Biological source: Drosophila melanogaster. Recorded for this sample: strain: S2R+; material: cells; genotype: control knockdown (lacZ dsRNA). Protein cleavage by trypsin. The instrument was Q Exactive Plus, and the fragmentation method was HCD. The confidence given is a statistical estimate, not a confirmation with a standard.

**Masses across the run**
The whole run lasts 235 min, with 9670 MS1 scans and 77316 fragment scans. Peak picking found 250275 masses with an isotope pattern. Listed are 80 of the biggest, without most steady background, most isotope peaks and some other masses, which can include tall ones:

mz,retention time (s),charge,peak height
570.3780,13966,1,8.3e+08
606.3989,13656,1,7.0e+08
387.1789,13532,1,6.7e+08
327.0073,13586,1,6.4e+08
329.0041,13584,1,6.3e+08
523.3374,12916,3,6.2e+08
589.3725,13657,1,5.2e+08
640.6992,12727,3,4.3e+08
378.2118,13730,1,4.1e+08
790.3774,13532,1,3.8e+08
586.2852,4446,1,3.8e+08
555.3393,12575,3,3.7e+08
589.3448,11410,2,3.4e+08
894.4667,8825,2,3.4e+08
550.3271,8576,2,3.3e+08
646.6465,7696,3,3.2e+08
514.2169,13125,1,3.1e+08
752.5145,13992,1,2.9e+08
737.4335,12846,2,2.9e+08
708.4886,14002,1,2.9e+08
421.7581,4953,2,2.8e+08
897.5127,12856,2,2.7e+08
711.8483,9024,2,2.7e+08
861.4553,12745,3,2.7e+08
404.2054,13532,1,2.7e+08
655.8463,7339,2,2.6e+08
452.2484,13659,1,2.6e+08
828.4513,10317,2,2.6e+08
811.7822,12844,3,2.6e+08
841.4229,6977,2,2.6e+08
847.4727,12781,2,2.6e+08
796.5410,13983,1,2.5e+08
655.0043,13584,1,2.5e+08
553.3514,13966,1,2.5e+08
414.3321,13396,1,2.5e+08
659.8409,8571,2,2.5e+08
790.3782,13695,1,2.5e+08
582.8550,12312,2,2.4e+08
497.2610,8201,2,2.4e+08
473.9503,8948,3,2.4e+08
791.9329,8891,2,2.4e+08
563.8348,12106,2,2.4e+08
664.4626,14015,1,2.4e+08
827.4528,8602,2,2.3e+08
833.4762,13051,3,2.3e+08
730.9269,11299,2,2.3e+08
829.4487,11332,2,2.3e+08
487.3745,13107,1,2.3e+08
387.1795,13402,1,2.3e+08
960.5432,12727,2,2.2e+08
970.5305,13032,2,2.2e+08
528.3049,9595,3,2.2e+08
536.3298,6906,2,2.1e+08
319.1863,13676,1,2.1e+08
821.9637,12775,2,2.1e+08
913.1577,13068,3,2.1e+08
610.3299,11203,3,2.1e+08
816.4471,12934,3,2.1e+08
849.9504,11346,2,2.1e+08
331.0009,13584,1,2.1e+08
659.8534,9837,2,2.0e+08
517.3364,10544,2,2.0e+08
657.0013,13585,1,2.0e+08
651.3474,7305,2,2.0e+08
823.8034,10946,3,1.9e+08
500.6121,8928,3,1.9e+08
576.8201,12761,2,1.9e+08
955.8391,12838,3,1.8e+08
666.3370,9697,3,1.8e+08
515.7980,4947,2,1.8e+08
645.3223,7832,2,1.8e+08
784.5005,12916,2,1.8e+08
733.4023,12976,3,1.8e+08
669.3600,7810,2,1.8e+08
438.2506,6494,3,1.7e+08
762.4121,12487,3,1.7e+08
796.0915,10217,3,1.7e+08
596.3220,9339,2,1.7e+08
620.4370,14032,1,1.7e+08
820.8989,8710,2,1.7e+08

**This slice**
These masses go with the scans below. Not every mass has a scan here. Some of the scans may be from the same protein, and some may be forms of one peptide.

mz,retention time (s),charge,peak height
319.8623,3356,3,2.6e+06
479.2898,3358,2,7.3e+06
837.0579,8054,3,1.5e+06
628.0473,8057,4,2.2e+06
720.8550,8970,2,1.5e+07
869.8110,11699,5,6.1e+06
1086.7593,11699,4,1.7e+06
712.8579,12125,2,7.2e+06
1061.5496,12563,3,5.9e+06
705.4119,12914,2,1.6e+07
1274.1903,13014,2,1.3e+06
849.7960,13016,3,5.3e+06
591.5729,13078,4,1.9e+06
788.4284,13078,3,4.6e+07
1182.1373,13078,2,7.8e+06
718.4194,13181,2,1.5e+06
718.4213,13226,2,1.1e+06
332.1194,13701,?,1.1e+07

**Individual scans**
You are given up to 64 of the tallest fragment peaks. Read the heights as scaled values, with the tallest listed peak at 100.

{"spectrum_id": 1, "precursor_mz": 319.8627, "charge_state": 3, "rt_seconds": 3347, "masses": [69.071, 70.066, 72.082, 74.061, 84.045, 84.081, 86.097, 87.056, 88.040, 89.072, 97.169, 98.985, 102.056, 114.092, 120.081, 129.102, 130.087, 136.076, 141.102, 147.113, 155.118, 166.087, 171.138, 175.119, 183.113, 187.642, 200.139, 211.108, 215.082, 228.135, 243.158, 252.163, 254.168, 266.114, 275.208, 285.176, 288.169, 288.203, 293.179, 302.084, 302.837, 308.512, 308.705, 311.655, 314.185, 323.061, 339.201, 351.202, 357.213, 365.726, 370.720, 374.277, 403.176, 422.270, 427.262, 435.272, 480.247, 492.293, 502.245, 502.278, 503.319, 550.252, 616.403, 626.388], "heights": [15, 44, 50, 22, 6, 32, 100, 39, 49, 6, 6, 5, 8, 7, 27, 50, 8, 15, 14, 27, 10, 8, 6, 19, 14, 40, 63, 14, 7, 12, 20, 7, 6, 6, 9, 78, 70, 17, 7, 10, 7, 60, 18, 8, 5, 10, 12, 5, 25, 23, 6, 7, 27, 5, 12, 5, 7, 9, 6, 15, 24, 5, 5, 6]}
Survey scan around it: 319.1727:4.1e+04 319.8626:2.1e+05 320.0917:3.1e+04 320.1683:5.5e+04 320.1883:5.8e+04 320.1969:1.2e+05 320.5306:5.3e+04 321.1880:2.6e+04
Candidate sequences:
* NINIEVKK | very strong
From: ABC-type glutathione-S-conjugate transporter (MRP, Q8T9C5)
Assignments: {"147.11": "y1", "74.06": "y1^2+", "275.21": "y2", "374.28": "y3", "187.64": "y3^2+", "503.32": "y4", "252.16": "y4^2+", "616.40": "y5", "308.71": "y5^2+", "365.73": "y6^2+", "422.27": "y7^2+", "228.14": "b2", "129.10": "y1-H2O", "130.09": "y1-NH3", "243.16": "y4-H2O^2+", "357.21": "y6-NH3^2+", "211.11": "b2-NH3", "87.06": "a1", "200.14": "a2", "314.19": "parent-NH3^3+", "72.08": "imm V", "84.05": "imm E-H2O", "84.08": "imm K-NH3", "86.10": "imm L/I", "102.06": "imm E"}

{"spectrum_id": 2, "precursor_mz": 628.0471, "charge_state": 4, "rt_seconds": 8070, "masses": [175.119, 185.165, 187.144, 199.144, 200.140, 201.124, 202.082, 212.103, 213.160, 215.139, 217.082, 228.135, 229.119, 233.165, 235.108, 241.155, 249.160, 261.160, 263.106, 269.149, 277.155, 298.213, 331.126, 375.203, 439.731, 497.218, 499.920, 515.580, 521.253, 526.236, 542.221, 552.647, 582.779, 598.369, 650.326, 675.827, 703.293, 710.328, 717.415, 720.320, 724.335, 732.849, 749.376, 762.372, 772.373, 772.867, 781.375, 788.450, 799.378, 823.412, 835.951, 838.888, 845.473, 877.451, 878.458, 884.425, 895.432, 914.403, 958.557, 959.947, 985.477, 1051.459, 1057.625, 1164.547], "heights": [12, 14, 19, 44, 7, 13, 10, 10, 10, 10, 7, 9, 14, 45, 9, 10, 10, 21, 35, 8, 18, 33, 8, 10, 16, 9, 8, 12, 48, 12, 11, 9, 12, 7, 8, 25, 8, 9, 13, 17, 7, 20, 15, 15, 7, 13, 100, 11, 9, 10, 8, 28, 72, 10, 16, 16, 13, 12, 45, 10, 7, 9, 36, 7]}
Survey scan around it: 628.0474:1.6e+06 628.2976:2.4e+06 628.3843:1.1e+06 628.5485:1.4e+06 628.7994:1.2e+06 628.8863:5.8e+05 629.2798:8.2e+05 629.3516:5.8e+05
Candidate sequences:
* FLNSEELDPNSVLHDSSKPHPM[Oxidation] | strong
From: ABC-type glutathione-S-conjugate transporter (MRP, Q8T9C5)
Assignments: {"263.11": "y2", "497.22": "y4", "799.38": "y7", "914.40": "y8", "1051.46": "y9", "526.24": "y9^2+", "1164.55": "y10", "582.78": "y10^2+", "675.83": "y12^2+", "732.85": "y13^2+", "781.38": "y14^2+", "521.25": "y14^3+", "838.89": "y15^2+", "895.43": "y16^2+", "959.95": "y17^2+", "261.16": "b2", "375.20": "b3", "720.32": "b6", "724.34": "y13-NH3^2+", "749.38": "y14-CH4SO^2+", "772.37": "y14-H2O^2+", "772.87": "y14-NH3^2+", "703.29": "b6-NH3", "233.17": "a2", "185.17": "VL-CO internal", "200.14": "LN-CO internal", "201.12": "LD-CO internal", "202.08": "NS internal", "212.10": "PN internal", "213.16": "VL internal", "217.08": "SE internal", "228.14": "LN internal", "229.12": "LD internal", "331.13": "NSE internal"}

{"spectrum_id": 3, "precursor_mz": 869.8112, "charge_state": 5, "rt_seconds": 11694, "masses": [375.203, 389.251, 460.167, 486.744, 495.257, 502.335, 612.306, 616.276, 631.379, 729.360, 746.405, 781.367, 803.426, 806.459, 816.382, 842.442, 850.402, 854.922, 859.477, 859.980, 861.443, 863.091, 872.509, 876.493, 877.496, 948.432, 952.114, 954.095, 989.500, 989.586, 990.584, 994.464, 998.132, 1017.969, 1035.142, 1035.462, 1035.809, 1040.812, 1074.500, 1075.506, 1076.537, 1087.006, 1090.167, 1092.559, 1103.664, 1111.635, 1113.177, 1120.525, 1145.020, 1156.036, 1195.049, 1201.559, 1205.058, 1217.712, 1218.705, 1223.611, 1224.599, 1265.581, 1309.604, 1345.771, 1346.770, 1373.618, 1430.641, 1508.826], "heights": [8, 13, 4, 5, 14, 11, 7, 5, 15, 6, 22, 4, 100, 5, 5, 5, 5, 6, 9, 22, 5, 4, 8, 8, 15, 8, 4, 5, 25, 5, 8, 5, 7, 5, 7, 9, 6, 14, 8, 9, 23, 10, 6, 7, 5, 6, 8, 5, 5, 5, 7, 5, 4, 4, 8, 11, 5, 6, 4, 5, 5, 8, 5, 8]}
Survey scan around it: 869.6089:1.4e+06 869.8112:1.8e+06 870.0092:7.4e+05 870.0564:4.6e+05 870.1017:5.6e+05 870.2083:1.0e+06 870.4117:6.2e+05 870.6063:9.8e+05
Candidate sequences:
* FLNSEELDPNSVLHDSSKPHPM[Oxidation]SIENGEFSWGDEITLR as its M+2 isotope | moderate
* FLNSEELDPNSVLHDSSKPHPM[Oxidation]SIEN[Deamidated]GEFSWGDEITLR as its M+1 isotope | very weak
The 1 Da shift has two readings: isotope or deamidation.
From: ABC-type glutathione-S-conjugate transporter (MRP, Q8T9C5), if the peptide is right
Assignments (first sequence): {"389.25": "y3", "502.34": "y4", "631.38": "y5", "746.41": "y6", "803.43": "y7", "989.50": "y8", "495.26": "y8^2+", "1076.54": "y9", "1223.61": "y10", "612.31": "y10^2+", "375.20": "b3", "948.43": "b8", "1040.81": "b28^3+", "486.74": "y8-NH3^2+", "816.38": "b7-NH3", "460.17": "NSEE internal"}

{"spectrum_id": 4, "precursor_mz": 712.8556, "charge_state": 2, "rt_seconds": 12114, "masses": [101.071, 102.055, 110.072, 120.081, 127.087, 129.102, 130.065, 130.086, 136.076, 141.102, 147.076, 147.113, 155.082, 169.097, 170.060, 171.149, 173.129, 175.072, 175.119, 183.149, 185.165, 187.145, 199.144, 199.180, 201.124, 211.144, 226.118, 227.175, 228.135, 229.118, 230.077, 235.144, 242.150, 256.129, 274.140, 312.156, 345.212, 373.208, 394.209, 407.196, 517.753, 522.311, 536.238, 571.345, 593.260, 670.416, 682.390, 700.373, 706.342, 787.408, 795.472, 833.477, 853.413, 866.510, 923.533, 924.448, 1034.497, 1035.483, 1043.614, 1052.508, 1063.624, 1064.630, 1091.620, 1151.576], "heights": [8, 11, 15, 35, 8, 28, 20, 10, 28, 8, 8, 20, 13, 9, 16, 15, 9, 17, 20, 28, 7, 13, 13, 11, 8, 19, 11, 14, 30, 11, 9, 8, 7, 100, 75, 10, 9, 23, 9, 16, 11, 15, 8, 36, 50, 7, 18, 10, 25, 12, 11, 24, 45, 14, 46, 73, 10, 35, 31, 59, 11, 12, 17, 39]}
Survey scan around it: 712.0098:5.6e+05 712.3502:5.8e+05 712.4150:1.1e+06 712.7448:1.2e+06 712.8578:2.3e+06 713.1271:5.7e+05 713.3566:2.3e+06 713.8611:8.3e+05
Candidate sequences:
* SSVVQAFLGEMEK | very strong
From: ABC-type glutathione-S-conjugate transporter (MRP, Q8T9C5)
Assignments: {"147.11": "y1", "407.20": "y3", "536.24": "y4", "593.26": "y5", "706.34": "y6", "853.41": "y7", "924.45": "y8", "1052.51": "y9", "1151.58": "y10", "175.07": "b2", "274.14": "b3", "373.21": "b4", "129.10": "y1-H2O", "130.09": "y1-NH3", "1034.50": "y9-H2O", "1035.48": "y9-NH3", "517.75": "y9-H2O^2+", "256.13": "b3-H2O", "147.08": "a2", "345.21": "a4", "171.15": "VV-CO internal", "199.14": "VV internal", "228.14": "VQ internal", "101.07": "imm Q", "102.06": "imm E", "120.08": "imm F"}

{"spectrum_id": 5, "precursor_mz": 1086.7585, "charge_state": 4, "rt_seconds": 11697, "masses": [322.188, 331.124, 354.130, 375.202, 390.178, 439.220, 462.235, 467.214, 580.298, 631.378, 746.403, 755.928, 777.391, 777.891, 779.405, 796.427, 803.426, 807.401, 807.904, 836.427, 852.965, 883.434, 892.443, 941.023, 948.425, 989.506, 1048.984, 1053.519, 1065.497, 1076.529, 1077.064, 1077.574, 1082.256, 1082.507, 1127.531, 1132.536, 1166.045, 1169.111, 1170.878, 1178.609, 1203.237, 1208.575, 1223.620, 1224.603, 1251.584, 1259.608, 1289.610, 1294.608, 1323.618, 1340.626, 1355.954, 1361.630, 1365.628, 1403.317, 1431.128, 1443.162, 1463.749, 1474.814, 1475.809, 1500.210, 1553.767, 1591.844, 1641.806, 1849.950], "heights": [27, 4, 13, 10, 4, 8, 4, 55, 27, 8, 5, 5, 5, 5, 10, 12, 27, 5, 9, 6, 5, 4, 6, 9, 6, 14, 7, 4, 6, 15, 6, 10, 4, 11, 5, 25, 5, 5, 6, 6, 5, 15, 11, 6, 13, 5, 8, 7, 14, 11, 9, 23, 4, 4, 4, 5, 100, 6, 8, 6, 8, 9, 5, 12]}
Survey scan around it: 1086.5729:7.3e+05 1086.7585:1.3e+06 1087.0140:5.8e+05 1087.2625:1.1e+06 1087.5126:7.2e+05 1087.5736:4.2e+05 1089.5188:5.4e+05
Candidate sequences:
* FLNSEELDPNSVLHDSSKPHPM[Oxidation]SIENGEFSWGDEITLR as its M+1 isotope | moderate
* FLNSEELDPN[Deamidated]SVLHDSSKPHPM[Oxidation]SIENGEFSWGDEITLR | very weak
The 1 Da shift has two readings: isotope or deamidation.
From: ABC-type glutathione-S-conjugate transporter (MRP, Q8T9C5)
Assignments (first sequence): {"631.38": "y5", "746.40": "y6", "803.43": "y7", "989.51": "y8", "1076.53": "y9", "1223.62": "y10", "1048.98": "y18^2+", "1166.05": "y20^2+", "1443.16": "y25^2+", "1132.54": "y30^3+", "1170.88": "y31^3+", "1208.58": "y32^3+", "1251.58": "y33^3+", "1294.61": "y34^3+", "1323.62": "y35^3+", "1361.63": "y36^3+", "375.20": "b3", "462.24": "b4", "948.43": "b8", "1289.61": "b23^2+", "1365.63": "y24-H2O^2+", "1082.26": "parent-NH3^4+", "331.12": "NSE internal", "1082.51": "parent-NH3^4+ iso1"}

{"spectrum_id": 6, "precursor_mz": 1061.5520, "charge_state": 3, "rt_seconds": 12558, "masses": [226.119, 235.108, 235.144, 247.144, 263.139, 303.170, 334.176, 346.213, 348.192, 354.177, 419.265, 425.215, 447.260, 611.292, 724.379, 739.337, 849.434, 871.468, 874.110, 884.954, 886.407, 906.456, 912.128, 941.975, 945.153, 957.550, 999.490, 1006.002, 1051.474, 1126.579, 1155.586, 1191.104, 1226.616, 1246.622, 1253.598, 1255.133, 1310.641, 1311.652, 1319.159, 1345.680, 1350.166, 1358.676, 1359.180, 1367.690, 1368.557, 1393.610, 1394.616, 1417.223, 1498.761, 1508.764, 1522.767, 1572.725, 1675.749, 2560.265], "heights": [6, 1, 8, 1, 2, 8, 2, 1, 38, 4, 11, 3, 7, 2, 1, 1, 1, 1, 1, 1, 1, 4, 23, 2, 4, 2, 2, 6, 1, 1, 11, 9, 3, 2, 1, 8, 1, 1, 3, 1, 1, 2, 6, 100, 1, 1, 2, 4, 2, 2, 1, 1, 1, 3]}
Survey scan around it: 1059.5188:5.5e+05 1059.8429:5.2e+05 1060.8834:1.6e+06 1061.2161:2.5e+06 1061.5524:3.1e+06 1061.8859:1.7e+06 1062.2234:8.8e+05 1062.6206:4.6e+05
Candidate sequences:
* LAYVPQQAWIQNATVRDNILFGQTYDR as its M+2 isotope | very strong
From: ABC-type glutathione-S-conjugate transporter (MRP, Q8T9C5)
Assignments: {"739.34": "y6", "886.41": "y7", "999.49": "y8", "1226.62": "y10", "849.43": "y14^2+", "884.95": "y15^2+", "941.98": "y16^2+", "1006.00": "y17^2+", "1155.59": "y19^2+", "1191.10": "y20^2+", "1255.13": "y21^2+", "1319.16": "y22^2+", "1367.69": "y23^2+", "1417.22": "y24^2+", "945.15": "y24^3+", "1498.76": "y25^2+", "348.19": "b3", "447.26": "b4", "871.47": "b8", "1246.62": "y21-NH3^2+", "1310.64": "y22-NH3^2+", "1358.68": "y23-H2O^2+", "1359.18": "y23-NH3^2+", "419.27": "a4", "226.12": "PQ internal", "235.11": "AY internal", "235.14": "YV-CO internal", "263.14": "YV internal", "334.18": "AYV internal", "354.18": "PQQ internal", "425.22": "PQQA internal", "611.29": "PQQAW internal", "724.38": "PQQAWI internal"}

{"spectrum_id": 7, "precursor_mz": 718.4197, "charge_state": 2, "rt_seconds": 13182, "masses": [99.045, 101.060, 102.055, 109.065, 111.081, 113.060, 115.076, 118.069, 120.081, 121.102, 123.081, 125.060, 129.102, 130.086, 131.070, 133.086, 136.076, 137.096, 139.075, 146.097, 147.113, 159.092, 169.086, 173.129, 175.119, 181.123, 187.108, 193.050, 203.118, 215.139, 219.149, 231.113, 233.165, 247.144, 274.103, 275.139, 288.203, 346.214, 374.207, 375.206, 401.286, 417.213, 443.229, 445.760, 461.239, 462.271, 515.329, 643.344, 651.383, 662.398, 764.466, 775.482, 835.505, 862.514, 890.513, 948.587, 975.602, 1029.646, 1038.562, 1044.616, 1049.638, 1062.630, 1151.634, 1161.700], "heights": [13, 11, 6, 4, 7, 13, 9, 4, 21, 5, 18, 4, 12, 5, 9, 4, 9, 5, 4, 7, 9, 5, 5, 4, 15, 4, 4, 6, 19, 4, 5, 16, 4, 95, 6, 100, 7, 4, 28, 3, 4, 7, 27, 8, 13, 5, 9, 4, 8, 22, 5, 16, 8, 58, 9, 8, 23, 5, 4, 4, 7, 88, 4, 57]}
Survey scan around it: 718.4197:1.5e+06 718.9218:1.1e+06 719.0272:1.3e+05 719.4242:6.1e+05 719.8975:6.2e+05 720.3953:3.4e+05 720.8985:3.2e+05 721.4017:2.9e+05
Candidate sequences:
* [Delta:H(2)C(2)]-TFVSLSLFNILR | moderate
From: ABC-type glutathione-S-conjugate transporter (MRP, Q8T9C5), if the peptide is right
Assignments: {"175.12": "y1", "288.20": "y2", "401.29": "y3", "515.33": "y4", "662.40": "y5", "775.48": "y6", "862.51": "y7", "975.60": "y8", "1062.63": "y9", "1161.70": "y10", "275.14": "b2", "374.21": "b3", "461.24": "b4", "1044.62": "y9-H2O", "443.23": "b4-H2O", "643.34": "b6-H2O", "247.14": "a2", "346.21": "a3", "187.11": "VS internal", "120.08": "imm F"}

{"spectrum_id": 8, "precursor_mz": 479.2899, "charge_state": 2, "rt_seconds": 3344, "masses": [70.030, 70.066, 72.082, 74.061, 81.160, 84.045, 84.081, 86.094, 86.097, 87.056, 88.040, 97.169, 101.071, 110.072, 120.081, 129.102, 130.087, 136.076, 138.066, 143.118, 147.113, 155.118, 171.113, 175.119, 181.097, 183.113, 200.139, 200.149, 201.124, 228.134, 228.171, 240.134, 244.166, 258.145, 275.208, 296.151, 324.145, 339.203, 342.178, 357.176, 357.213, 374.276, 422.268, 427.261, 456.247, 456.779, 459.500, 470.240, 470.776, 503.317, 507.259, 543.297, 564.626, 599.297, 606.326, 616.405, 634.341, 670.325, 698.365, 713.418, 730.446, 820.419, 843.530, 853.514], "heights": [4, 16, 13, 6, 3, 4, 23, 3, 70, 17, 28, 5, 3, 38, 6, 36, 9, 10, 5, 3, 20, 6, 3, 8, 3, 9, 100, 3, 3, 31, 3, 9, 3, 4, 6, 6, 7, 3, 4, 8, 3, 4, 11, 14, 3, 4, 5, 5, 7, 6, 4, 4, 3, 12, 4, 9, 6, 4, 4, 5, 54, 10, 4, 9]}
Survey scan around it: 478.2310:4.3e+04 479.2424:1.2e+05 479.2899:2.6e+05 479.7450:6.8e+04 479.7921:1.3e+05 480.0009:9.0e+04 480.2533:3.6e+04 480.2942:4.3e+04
Same neutral mass as scan 1, at another charge and at about the same time. Recurring here: scan 1's b2, y1, y2, y3, y4, y5 and y7^2+.
Candidate sequences:
* NINIEVKK | very strong
From: ABC-type glutathione-S-conjugate transporter (MRP, Q8T9C5)
Assignments: {"147.11": "y1", "275.21": "y2", "374.28": "y3", "503.32": "y4", "616.41": "y5", "730.45": "y6", "843.53": "y7", "422.27": "y7^2+", "228.13": "b2", "342.18": "b3", "129.10": "y1-H2O", "130.09": "y1-NH3", "713.42": "y6-NH3", "357.21": "y6-NH3^2+", "87.06": "a1", "200.14": "a2", "470.78": "parent-NH3^2+", "228.17": "VK internal", "357.18": "NIE internal", "456.25": "NIEV internal", "72.08": "imm V", "84.05": "imm E-H2O", "84.08": "imm K-NH3", "86.10": "imm L/I"}

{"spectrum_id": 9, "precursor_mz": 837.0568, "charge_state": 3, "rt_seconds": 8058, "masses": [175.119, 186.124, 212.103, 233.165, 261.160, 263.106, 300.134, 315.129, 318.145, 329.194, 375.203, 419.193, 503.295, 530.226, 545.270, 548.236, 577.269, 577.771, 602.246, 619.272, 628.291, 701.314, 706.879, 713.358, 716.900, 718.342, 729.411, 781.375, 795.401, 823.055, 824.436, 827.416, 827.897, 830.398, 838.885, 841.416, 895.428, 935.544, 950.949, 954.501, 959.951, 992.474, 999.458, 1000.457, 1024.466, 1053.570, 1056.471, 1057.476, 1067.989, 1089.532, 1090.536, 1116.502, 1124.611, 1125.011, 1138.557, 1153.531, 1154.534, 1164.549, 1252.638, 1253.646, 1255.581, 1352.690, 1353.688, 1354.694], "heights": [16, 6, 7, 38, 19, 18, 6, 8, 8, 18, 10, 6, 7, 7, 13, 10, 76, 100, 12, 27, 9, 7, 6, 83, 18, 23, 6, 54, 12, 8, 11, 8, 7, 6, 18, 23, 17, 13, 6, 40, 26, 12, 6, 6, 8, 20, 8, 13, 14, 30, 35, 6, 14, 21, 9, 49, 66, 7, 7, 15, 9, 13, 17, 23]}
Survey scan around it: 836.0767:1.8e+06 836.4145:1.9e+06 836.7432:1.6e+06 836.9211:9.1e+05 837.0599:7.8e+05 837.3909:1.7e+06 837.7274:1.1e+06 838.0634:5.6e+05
The same neutral mass as scan 2, at another charge and at about the same time. The peaks in common include that scan's b2, b3, y2, y10, y14^2+, y15^2+, y16^2+ and y17^2+.
Candidate sequences:
* FLNSEELDPNSVLHDSSKPHPM[Oxidation] | strong
From: ABC-type glutathione-S-conjugate transporter (MRP, Q8T9C5)
Assignments: {"263.11": "y2", "1164.55": "y10", "781.38": "y14^2+", "838.89": "y15^2+", "895.43": "y16^2+", "959.95": "y17^2+", "1024.47": "y18^2+", "1067.99": "y19^2+", "1125.01": "y20^2+", "261.16": "b2", "375.20": "b3", "950.95": "y17-H2O^2+", "992.47": "y18-CH4SO^2+", "1116.50": "y20-NH3^2+", "233.17": "a2"}

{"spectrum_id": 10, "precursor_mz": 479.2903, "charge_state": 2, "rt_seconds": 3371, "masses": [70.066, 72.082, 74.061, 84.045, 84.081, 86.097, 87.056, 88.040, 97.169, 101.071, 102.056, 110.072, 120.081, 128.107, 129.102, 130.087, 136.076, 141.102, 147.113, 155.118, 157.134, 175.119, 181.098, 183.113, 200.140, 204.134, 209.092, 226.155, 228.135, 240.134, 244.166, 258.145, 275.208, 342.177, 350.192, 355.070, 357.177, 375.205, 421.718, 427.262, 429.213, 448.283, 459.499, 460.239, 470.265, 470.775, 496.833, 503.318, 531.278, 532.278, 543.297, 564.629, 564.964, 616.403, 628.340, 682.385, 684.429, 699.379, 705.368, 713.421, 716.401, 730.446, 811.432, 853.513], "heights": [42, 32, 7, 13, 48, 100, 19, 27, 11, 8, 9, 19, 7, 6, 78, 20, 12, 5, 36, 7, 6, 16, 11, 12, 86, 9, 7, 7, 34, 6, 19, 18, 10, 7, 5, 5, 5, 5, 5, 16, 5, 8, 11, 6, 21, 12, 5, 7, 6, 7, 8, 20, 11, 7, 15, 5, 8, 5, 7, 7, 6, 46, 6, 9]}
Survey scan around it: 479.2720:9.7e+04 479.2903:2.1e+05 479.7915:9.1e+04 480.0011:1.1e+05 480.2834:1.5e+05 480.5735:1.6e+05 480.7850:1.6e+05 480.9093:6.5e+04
Same neutral mass as scan 1, in a different charge state and at about the same time. Recurring here: scan 1's b2, y1, y2, y4 and y5.
Candidate sequences:
* NINIEVKK | very strong
From: ABC-type glutathione-S-conjugate transporter (MRP, Q8T9C5)
Assignments: {"147.11": "y1", "275.21": "y2", "503.32": "y4", "616.40": "y5", "730.45": "y6", "228.14": "b2", "342.18": "b3", "129.10": "y1-H2O", "130.09": "y1-NH3", "713.42": "y6-NH3", "87.06": "a1", "200.14": "a2", "470.78": "parent-NH3^2+", "357.18": "NIE internal", "72.08": "imm V", "84.05": "imm E-H2O", "84.08": "imm K-NH3", "86.10": "imm L/I", "102.06": "imm E"}

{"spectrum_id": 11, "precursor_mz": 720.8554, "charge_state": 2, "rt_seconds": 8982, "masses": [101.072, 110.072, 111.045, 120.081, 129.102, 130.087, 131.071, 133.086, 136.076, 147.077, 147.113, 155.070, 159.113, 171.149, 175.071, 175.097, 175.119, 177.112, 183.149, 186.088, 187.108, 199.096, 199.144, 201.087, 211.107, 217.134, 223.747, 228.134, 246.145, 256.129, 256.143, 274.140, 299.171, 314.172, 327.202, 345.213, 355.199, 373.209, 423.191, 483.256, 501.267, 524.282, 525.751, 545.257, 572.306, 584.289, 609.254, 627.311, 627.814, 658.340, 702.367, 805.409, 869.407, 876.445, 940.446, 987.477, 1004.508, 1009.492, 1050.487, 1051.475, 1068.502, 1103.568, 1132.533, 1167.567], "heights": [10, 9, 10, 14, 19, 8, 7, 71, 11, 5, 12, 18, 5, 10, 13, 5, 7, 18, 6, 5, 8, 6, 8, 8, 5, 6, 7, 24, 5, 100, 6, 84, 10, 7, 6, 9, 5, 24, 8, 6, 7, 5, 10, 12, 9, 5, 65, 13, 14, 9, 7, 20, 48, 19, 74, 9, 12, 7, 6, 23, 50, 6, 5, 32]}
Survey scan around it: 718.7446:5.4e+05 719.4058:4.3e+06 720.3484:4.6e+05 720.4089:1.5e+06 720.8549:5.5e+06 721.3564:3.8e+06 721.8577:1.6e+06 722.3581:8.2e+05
Relative to scan 4, this peptide measures about 16.00 Da heavier. Recurring here: that scan's b2, b3, b4 and y1. Shifted by that mass: that scan's y3 to 423.19, y5 to 609.25, y7 to 869.41, y8 to 940.45, y9 to 1068.50.
Candidate sequences:
* SSVVQAFLGEM[Oxidation]EK | very strong
From: ABC-type glutathione-S-conjugate transporter (MRP, Q8T9C5)
Assignments: {"147.11": "y1", "423.19": "y3", "609.25": "y5", "869.41": "y7", "940.45": "y8", "1068.50": "y9", "1167.57": "y10", "584.29": "y10^2+", "175.07": "b2", "274.14": "b3", "373.21": "b4", "501.27": "b5", "572.31": "b6", "129.10": "y1-H2O", "130.09": "y1-NH3", "545.26": "y5-CH4SO", "658.34": "y6-CH4SO", "805.41": "y7-CH4SO", "876.45": "y8-CH4SO", "1004.51": "y9-CH4SO", "1050.49": "y9-H2O", "1051.48": "y9-NH3", "525.75": "y9-H2O^2+", "1103.57": "y10-CH4SO", "256.13": "b3-H2O", "355.20": "b4-H2O", "483.26": "b5-H2O", "147.08": "a2", "246.15": "a3", "345.21": "a4", "159.11": "SV-CO internal", "171.15": "VV-CO internal", "187.11": "SV internal", "199.14": "VV internal", "228.13": "VQ internal", "299.17": "VQA internal", "327.20": "VVQ internal", "101.07": "imm Q", "120.08": "imm F"}

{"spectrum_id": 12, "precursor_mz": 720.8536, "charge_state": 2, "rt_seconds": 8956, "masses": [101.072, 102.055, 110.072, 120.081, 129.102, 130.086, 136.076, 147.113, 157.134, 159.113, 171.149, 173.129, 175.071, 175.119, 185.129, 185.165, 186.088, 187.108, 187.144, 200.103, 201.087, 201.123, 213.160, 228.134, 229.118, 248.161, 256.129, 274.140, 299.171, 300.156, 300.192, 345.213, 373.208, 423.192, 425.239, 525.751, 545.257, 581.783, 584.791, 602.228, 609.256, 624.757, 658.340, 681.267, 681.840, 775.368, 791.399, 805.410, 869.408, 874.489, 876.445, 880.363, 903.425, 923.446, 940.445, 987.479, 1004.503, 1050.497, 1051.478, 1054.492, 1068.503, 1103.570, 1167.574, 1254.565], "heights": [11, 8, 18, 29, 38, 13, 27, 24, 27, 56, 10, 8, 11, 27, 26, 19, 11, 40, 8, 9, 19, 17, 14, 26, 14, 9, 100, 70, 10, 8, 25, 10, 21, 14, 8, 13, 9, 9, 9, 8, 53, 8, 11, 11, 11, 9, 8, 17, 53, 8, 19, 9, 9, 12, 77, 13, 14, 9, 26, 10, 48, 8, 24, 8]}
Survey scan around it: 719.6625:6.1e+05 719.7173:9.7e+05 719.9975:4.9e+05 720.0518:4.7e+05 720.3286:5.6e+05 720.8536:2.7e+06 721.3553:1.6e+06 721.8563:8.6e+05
Same precursor as scan 11 and at about the same time. The peaks in common include that scan's b4, y1, y3, y5, y7, y8, y9 and y10.
Candidate sequences:
* SSVVQAFLGEM[Oxidation]EK | very strong
From: ABC-type glutathione-S-conjugate transporter (MRP, Q8T9C5)
Assignments: {"147.11": "y1", "423.19": "y3", "609.26": "y5", "869.41": "y7", "940.45": "y8", "1068.50": "y9", "1167.57": "y10", "175.07": "b2", "274.14": "b3", "373.21": "b4", "129.10": "y1-H2O", "130.09": "y1-NH3", "545.26": "y5-CH4SO", "658.34": "y6-CH4SO", "805.41": "y7-CH4SO", "876.45": "y8-CH4SO", "1004.50": "y9-CH4SO", "1050.50": "y9-H2O", "1051.48": "y9-NH3", "525.75": "y9-H2O^2+", "1103.57": "y10-CH4SO", "256.13": "b3-H2O", "345.21": "a4", "159.11": "SV-CO internal", "187.11": "SV internal", "200.10": "QA internal", "228.13": "VQ internal", "299.17": "VQA internal", "300.16": "LGE internal", "101.07": "imm Q", "102.06": "imm E", "120.08": "imm F"}

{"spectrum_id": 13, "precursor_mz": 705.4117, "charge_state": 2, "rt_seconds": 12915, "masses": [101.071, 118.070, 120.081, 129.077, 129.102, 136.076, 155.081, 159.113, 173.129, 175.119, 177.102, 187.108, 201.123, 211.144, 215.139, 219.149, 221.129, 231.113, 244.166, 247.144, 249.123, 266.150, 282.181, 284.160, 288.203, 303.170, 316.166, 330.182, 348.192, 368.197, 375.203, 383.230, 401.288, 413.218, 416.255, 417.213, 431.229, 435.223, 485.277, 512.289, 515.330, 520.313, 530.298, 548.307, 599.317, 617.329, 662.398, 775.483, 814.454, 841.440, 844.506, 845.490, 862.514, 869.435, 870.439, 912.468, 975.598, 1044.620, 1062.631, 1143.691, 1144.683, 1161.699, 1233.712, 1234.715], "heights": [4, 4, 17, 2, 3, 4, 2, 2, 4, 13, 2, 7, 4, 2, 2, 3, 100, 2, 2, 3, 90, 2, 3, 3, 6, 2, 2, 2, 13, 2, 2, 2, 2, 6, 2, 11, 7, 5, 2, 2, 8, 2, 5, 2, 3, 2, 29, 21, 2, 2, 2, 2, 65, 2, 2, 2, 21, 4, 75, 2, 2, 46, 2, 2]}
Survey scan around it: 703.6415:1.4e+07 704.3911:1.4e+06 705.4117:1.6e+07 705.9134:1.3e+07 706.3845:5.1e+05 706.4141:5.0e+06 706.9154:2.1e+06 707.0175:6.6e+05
Candidate sequences:
* TFVSLSLFNILR | very strong
From: ABC-type glutathione-S-conjugate transporter (MRP, Q8T9C5)
Assignments: {"175.12": "y1", "288.20": "y2", "401.29": "y3", "515.33": "y4", "662.40": "y5", "775.48": "y6", "862.51": "y7", "975.60": "y8", "1062.63": "y9", "1161.70": "y10", "249.12": "b2", "348.19": "b3", "435.22": "b4", "548.31": "b5", "844.51": "y7-H2O", "845.49": "y7-NH3", "1044.62": "y9-H2O", "1143.69": "y10-H2O", "1144.68": "y10-NH3", "231.11": "b2-H2O", "330.18": "b3-H2O", "417.21": "b4-H2O", "530.30": "b5-H2O", "617.33": "b6-H2O", "221.13": "a2", "520.31": "a5", "159.11": "VS-CO internal", "173.13": "SL-CO internal", "187.11": "VS internal", "201.12": "SL internal", "219.15": "FV-CO internal", "247.14": "FV internal", "375.20": "LFN internal", "120.08": "imm F"}

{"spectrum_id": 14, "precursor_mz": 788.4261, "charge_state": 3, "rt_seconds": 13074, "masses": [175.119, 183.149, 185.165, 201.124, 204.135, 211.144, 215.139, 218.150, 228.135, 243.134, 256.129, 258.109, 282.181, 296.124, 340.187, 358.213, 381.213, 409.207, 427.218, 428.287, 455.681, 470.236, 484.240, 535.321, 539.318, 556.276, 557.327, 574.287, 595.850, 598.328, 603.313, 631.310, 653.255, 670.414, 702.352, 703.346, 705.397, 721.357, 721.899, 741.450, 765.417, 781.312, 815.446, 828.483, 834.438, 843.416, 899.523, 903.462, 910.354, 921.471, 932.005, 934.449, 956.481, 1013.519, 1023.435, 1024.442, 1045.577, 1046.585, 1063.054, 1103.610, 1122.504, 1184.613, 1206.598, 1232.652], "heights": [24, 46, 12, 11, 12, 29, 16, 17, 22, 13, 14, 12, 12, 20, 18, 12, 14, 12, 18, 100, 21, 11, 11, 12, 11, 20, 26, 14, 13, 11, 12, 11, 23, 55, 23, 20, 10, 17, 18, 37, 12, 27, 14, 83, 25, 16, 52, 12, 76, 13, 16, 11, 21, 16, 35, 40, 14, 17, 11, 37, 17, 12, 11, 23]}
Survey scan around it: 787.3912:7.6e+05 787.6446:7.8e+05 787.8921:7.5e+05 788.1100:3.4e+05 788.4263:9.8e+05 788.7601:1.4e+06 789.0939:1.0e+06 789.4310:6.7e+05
Candidate sequences:
* QSPIFFISPIEGFASALEPLAK as its M+1 isotope | strong
From: Fatty acid synthase (FASN1, B7Z001)
Assignments: {"218.15": "y2", "428.29": "y4", "557.33": "y5", "670.41": "y6", "741.45": "y7", "828.48": "y8", "899.52": "y9", "1046.59": "y10", "1103.61": "y11", "1232.65": "y12", "721.90": "y14^2+", "765.42": "y15^2+", "201.12": "y2-NH3", "539.32": "y5-H2O", "296.12": "b3-NH3", "409.21": "b4-NH3", "556.28": "b5-NH3", "703.35": "b6-NH3", "815.45": "b7-H2O", "903.46": "b8-NH3", "183.15": "PI-CO internal", "211.14": "PI internal", "215.14": "IE-CO internal", "243.13": "IE internal", "282.18": "PLA internal", "340.19": "PIE internal", "358.21": "PIF internal", "427.22": "SPIE internal", "705.40": "PIFFIS internal"}

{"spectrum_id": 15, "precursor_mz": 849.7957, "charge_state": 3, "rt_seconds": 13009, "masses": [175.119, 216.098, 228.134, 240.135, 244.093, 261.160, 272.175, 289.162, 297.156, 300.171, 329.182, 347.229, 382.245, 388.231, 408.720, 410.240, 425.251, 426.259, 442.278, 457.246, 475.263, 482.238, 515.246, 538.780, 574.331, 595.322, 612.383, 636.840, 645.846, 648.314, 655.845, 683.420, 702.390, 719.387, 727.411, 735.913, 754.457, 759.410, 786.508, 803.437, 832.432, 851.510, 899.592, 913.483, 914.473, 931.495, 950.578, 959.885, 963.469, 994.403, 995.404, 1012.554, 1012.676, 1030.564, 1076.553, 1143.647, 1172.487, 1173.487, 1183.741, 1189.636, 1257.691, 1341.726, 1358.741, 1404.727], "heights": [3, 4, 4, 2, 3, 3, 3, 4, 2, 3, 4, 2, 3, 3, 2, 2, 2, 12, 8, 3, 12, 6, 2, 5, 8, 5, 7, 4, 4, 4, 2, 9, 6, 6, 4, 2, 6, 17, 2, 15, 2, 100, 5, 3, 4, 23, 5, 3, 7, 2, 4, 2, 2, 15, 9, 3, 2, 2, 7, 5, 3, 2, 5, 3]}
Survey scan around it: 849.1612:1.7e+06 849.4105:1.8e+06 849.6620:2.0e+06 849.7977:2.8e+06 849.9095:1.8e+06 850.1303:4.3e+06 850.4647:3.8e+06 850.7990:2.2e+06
Candidate sequences:
* FPLTM[Oxidation]LPM[Oxidation]LITNLVQTQVSVNR | very strong
From: ABC-type glutathione-S-conjugate transporter (MRP, Q8T9C5)
Assignments: {"175.12": "y1", "289.16": "y2", "388.23": "y3", "475.26": "y4", "574.33": "y5", "702.39": "y6", "803.44": "y7", "931.50": "y8", "1030.56": "y9", "1143.65": "y10", "1257.69": "y11", "1358.74": "y12", "719.39": "b6", "963.47": "b8", "1076.55": "b9", "1189.64": "b10", "1404.73": "b12", "913.48": "y8-H2O", "914.47": "y8-NH3", "1012.55": "y9-H2O", "727.41": "y13-H2O^2+", "329.18": "ITN internal"}

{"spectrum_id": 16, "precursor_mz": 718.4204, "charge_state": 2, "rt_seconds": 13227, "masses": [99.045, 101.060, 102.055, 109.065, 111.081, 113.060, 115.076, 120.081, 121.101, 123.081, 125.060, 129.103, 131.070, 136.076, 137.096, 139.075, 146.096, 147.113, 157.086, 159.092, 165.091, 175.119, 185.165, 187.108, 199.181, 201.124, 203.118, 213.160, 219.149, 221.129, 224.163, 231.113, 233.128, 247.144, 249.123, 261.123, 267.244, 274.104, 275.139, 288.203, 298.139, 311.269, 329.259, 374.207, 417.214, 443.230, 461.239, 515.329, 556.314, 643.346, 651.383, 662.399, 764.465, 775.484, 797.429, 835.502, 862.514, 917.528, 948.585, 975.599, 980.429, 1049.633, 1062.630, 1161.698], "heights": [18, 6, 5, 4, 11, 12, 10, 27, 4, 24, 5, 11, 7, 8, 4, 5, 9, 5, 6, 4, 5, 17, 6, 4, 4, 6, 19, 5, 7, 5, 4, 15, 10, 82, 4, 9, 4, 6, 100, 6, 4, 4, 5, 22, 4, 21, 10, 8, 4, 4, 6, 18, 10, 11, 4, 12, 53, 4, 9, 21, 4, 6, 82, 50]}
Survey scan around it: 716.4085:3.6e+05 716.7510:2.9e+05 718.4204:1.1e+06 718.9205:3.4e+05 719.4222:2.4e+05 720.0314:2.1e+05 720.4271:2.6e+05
Compared with scan 13, the neutral mass is about 26.02 Da heavier. Recurring here: scan 13's y2, y4, y5, y6, y7, y8, y9 and y10. Shifted by that mass: that scan's b2 to 275.14, b3 to 374.21, b4 to 461.24.
Candidate sequences:
* [Delta:H(2)C(2)]-TFVSLSLFNILR | weak
From: ABC-type glutathione-S-conjugate transporter (MRP, Q8T9C5), if the peptide is right
Assignments: {"175.12": "y1", "288.20": "y2", "515.33": "y4", "662.40": "y5", "775.48": "y6", "862.51": "y7", "975.60": "y8", "1062.63": "y9", "1161.70": "y10", "275.14": "b2", "374.21": "b3", "461.24": "b4", "443.23": "b4-H2O", "556.31": "b5-H2O", "643.35": "b6-H2O", "247.14": "a2", "187.11": "VS internal", "201.12": "SL internal", "120.08": "imm F"}

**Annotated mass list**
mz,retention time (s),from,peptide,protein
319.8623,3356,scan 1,NINIEVKK,MRP
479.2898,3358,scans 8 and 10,NINIEVKK,MRP
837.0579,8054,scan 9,FLNSEELDPNSVLHDSSKPHPM[Oxidation],MRP
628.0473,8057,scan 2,FLNSEELDPNSVLHDSSKPHPM[Oxidation],MRP
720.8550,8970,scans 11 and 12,SSVVQAFLGEM[Oxidation]EK,MRP
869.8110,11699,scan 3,FLNSEELDPNSVLHDSSKPHPM[Oxidation]SIENGEFSWGDEITLR as its M+2 isotope (uncertain),"MRP, if the peptide is right"
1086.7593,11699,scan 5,FLNSEELDPNSVLHDSSKPHPM[Oxidation]SIENGEFSWGDEITLR as its M+1 isotope (uncertain),MRP
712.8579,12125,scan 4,SSVVQAFLGEMEK,MRP
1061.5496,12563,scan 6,LAYVPQQAWIQNATVRDNILFGQTYDR as its M+2 isotope,MRP
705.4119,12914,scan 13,TFVSLSLFNILR,MRP
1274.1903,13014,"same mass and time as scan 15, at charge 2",FPLTM[Oxidation]LPM[Oxidation]LITNLVQTQVSVNR,MRP
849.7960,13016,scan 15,FPLTM[Oxidation]LPM[Oxidation]LITNLVQTQVSVNR,MRP
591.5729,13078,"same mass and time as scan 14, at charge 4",QSPIFFISPIEGFASALEPLAK as its M+1 isotope,FASN1
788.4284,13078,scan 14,QSPIFFISPIEGFASALEPLAK as its M+1 isotope,FASN1
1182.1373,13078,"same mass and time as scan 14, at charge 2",QSPIFFISPIEGFASALEPLAK as its M+1 isotope,FASN1
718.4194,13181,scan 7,[Delta:H(2)C(2)]-TFVSLSLFNILR (uncertain),"MRP, if the peptide is right"
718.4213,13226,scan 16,[Delta:H(2)C(2)]-TFVSLSLFNILR (uncertain),"MRP, if the peptide is right"
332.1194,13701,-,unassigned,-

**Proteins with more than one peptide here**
- Scans 1, 2, 4, 5, 6, 8, 9, 10, 11, 12, 13 and 15: 7 peptides of ABC-type glutathione-S-conjugate transporter (MRP, Q8T9C5). These scans cover residues 591-624, 628-673, 688-700 and 711-737 of its 1548 residues. Scans 3, 7 and 16 may belong here too.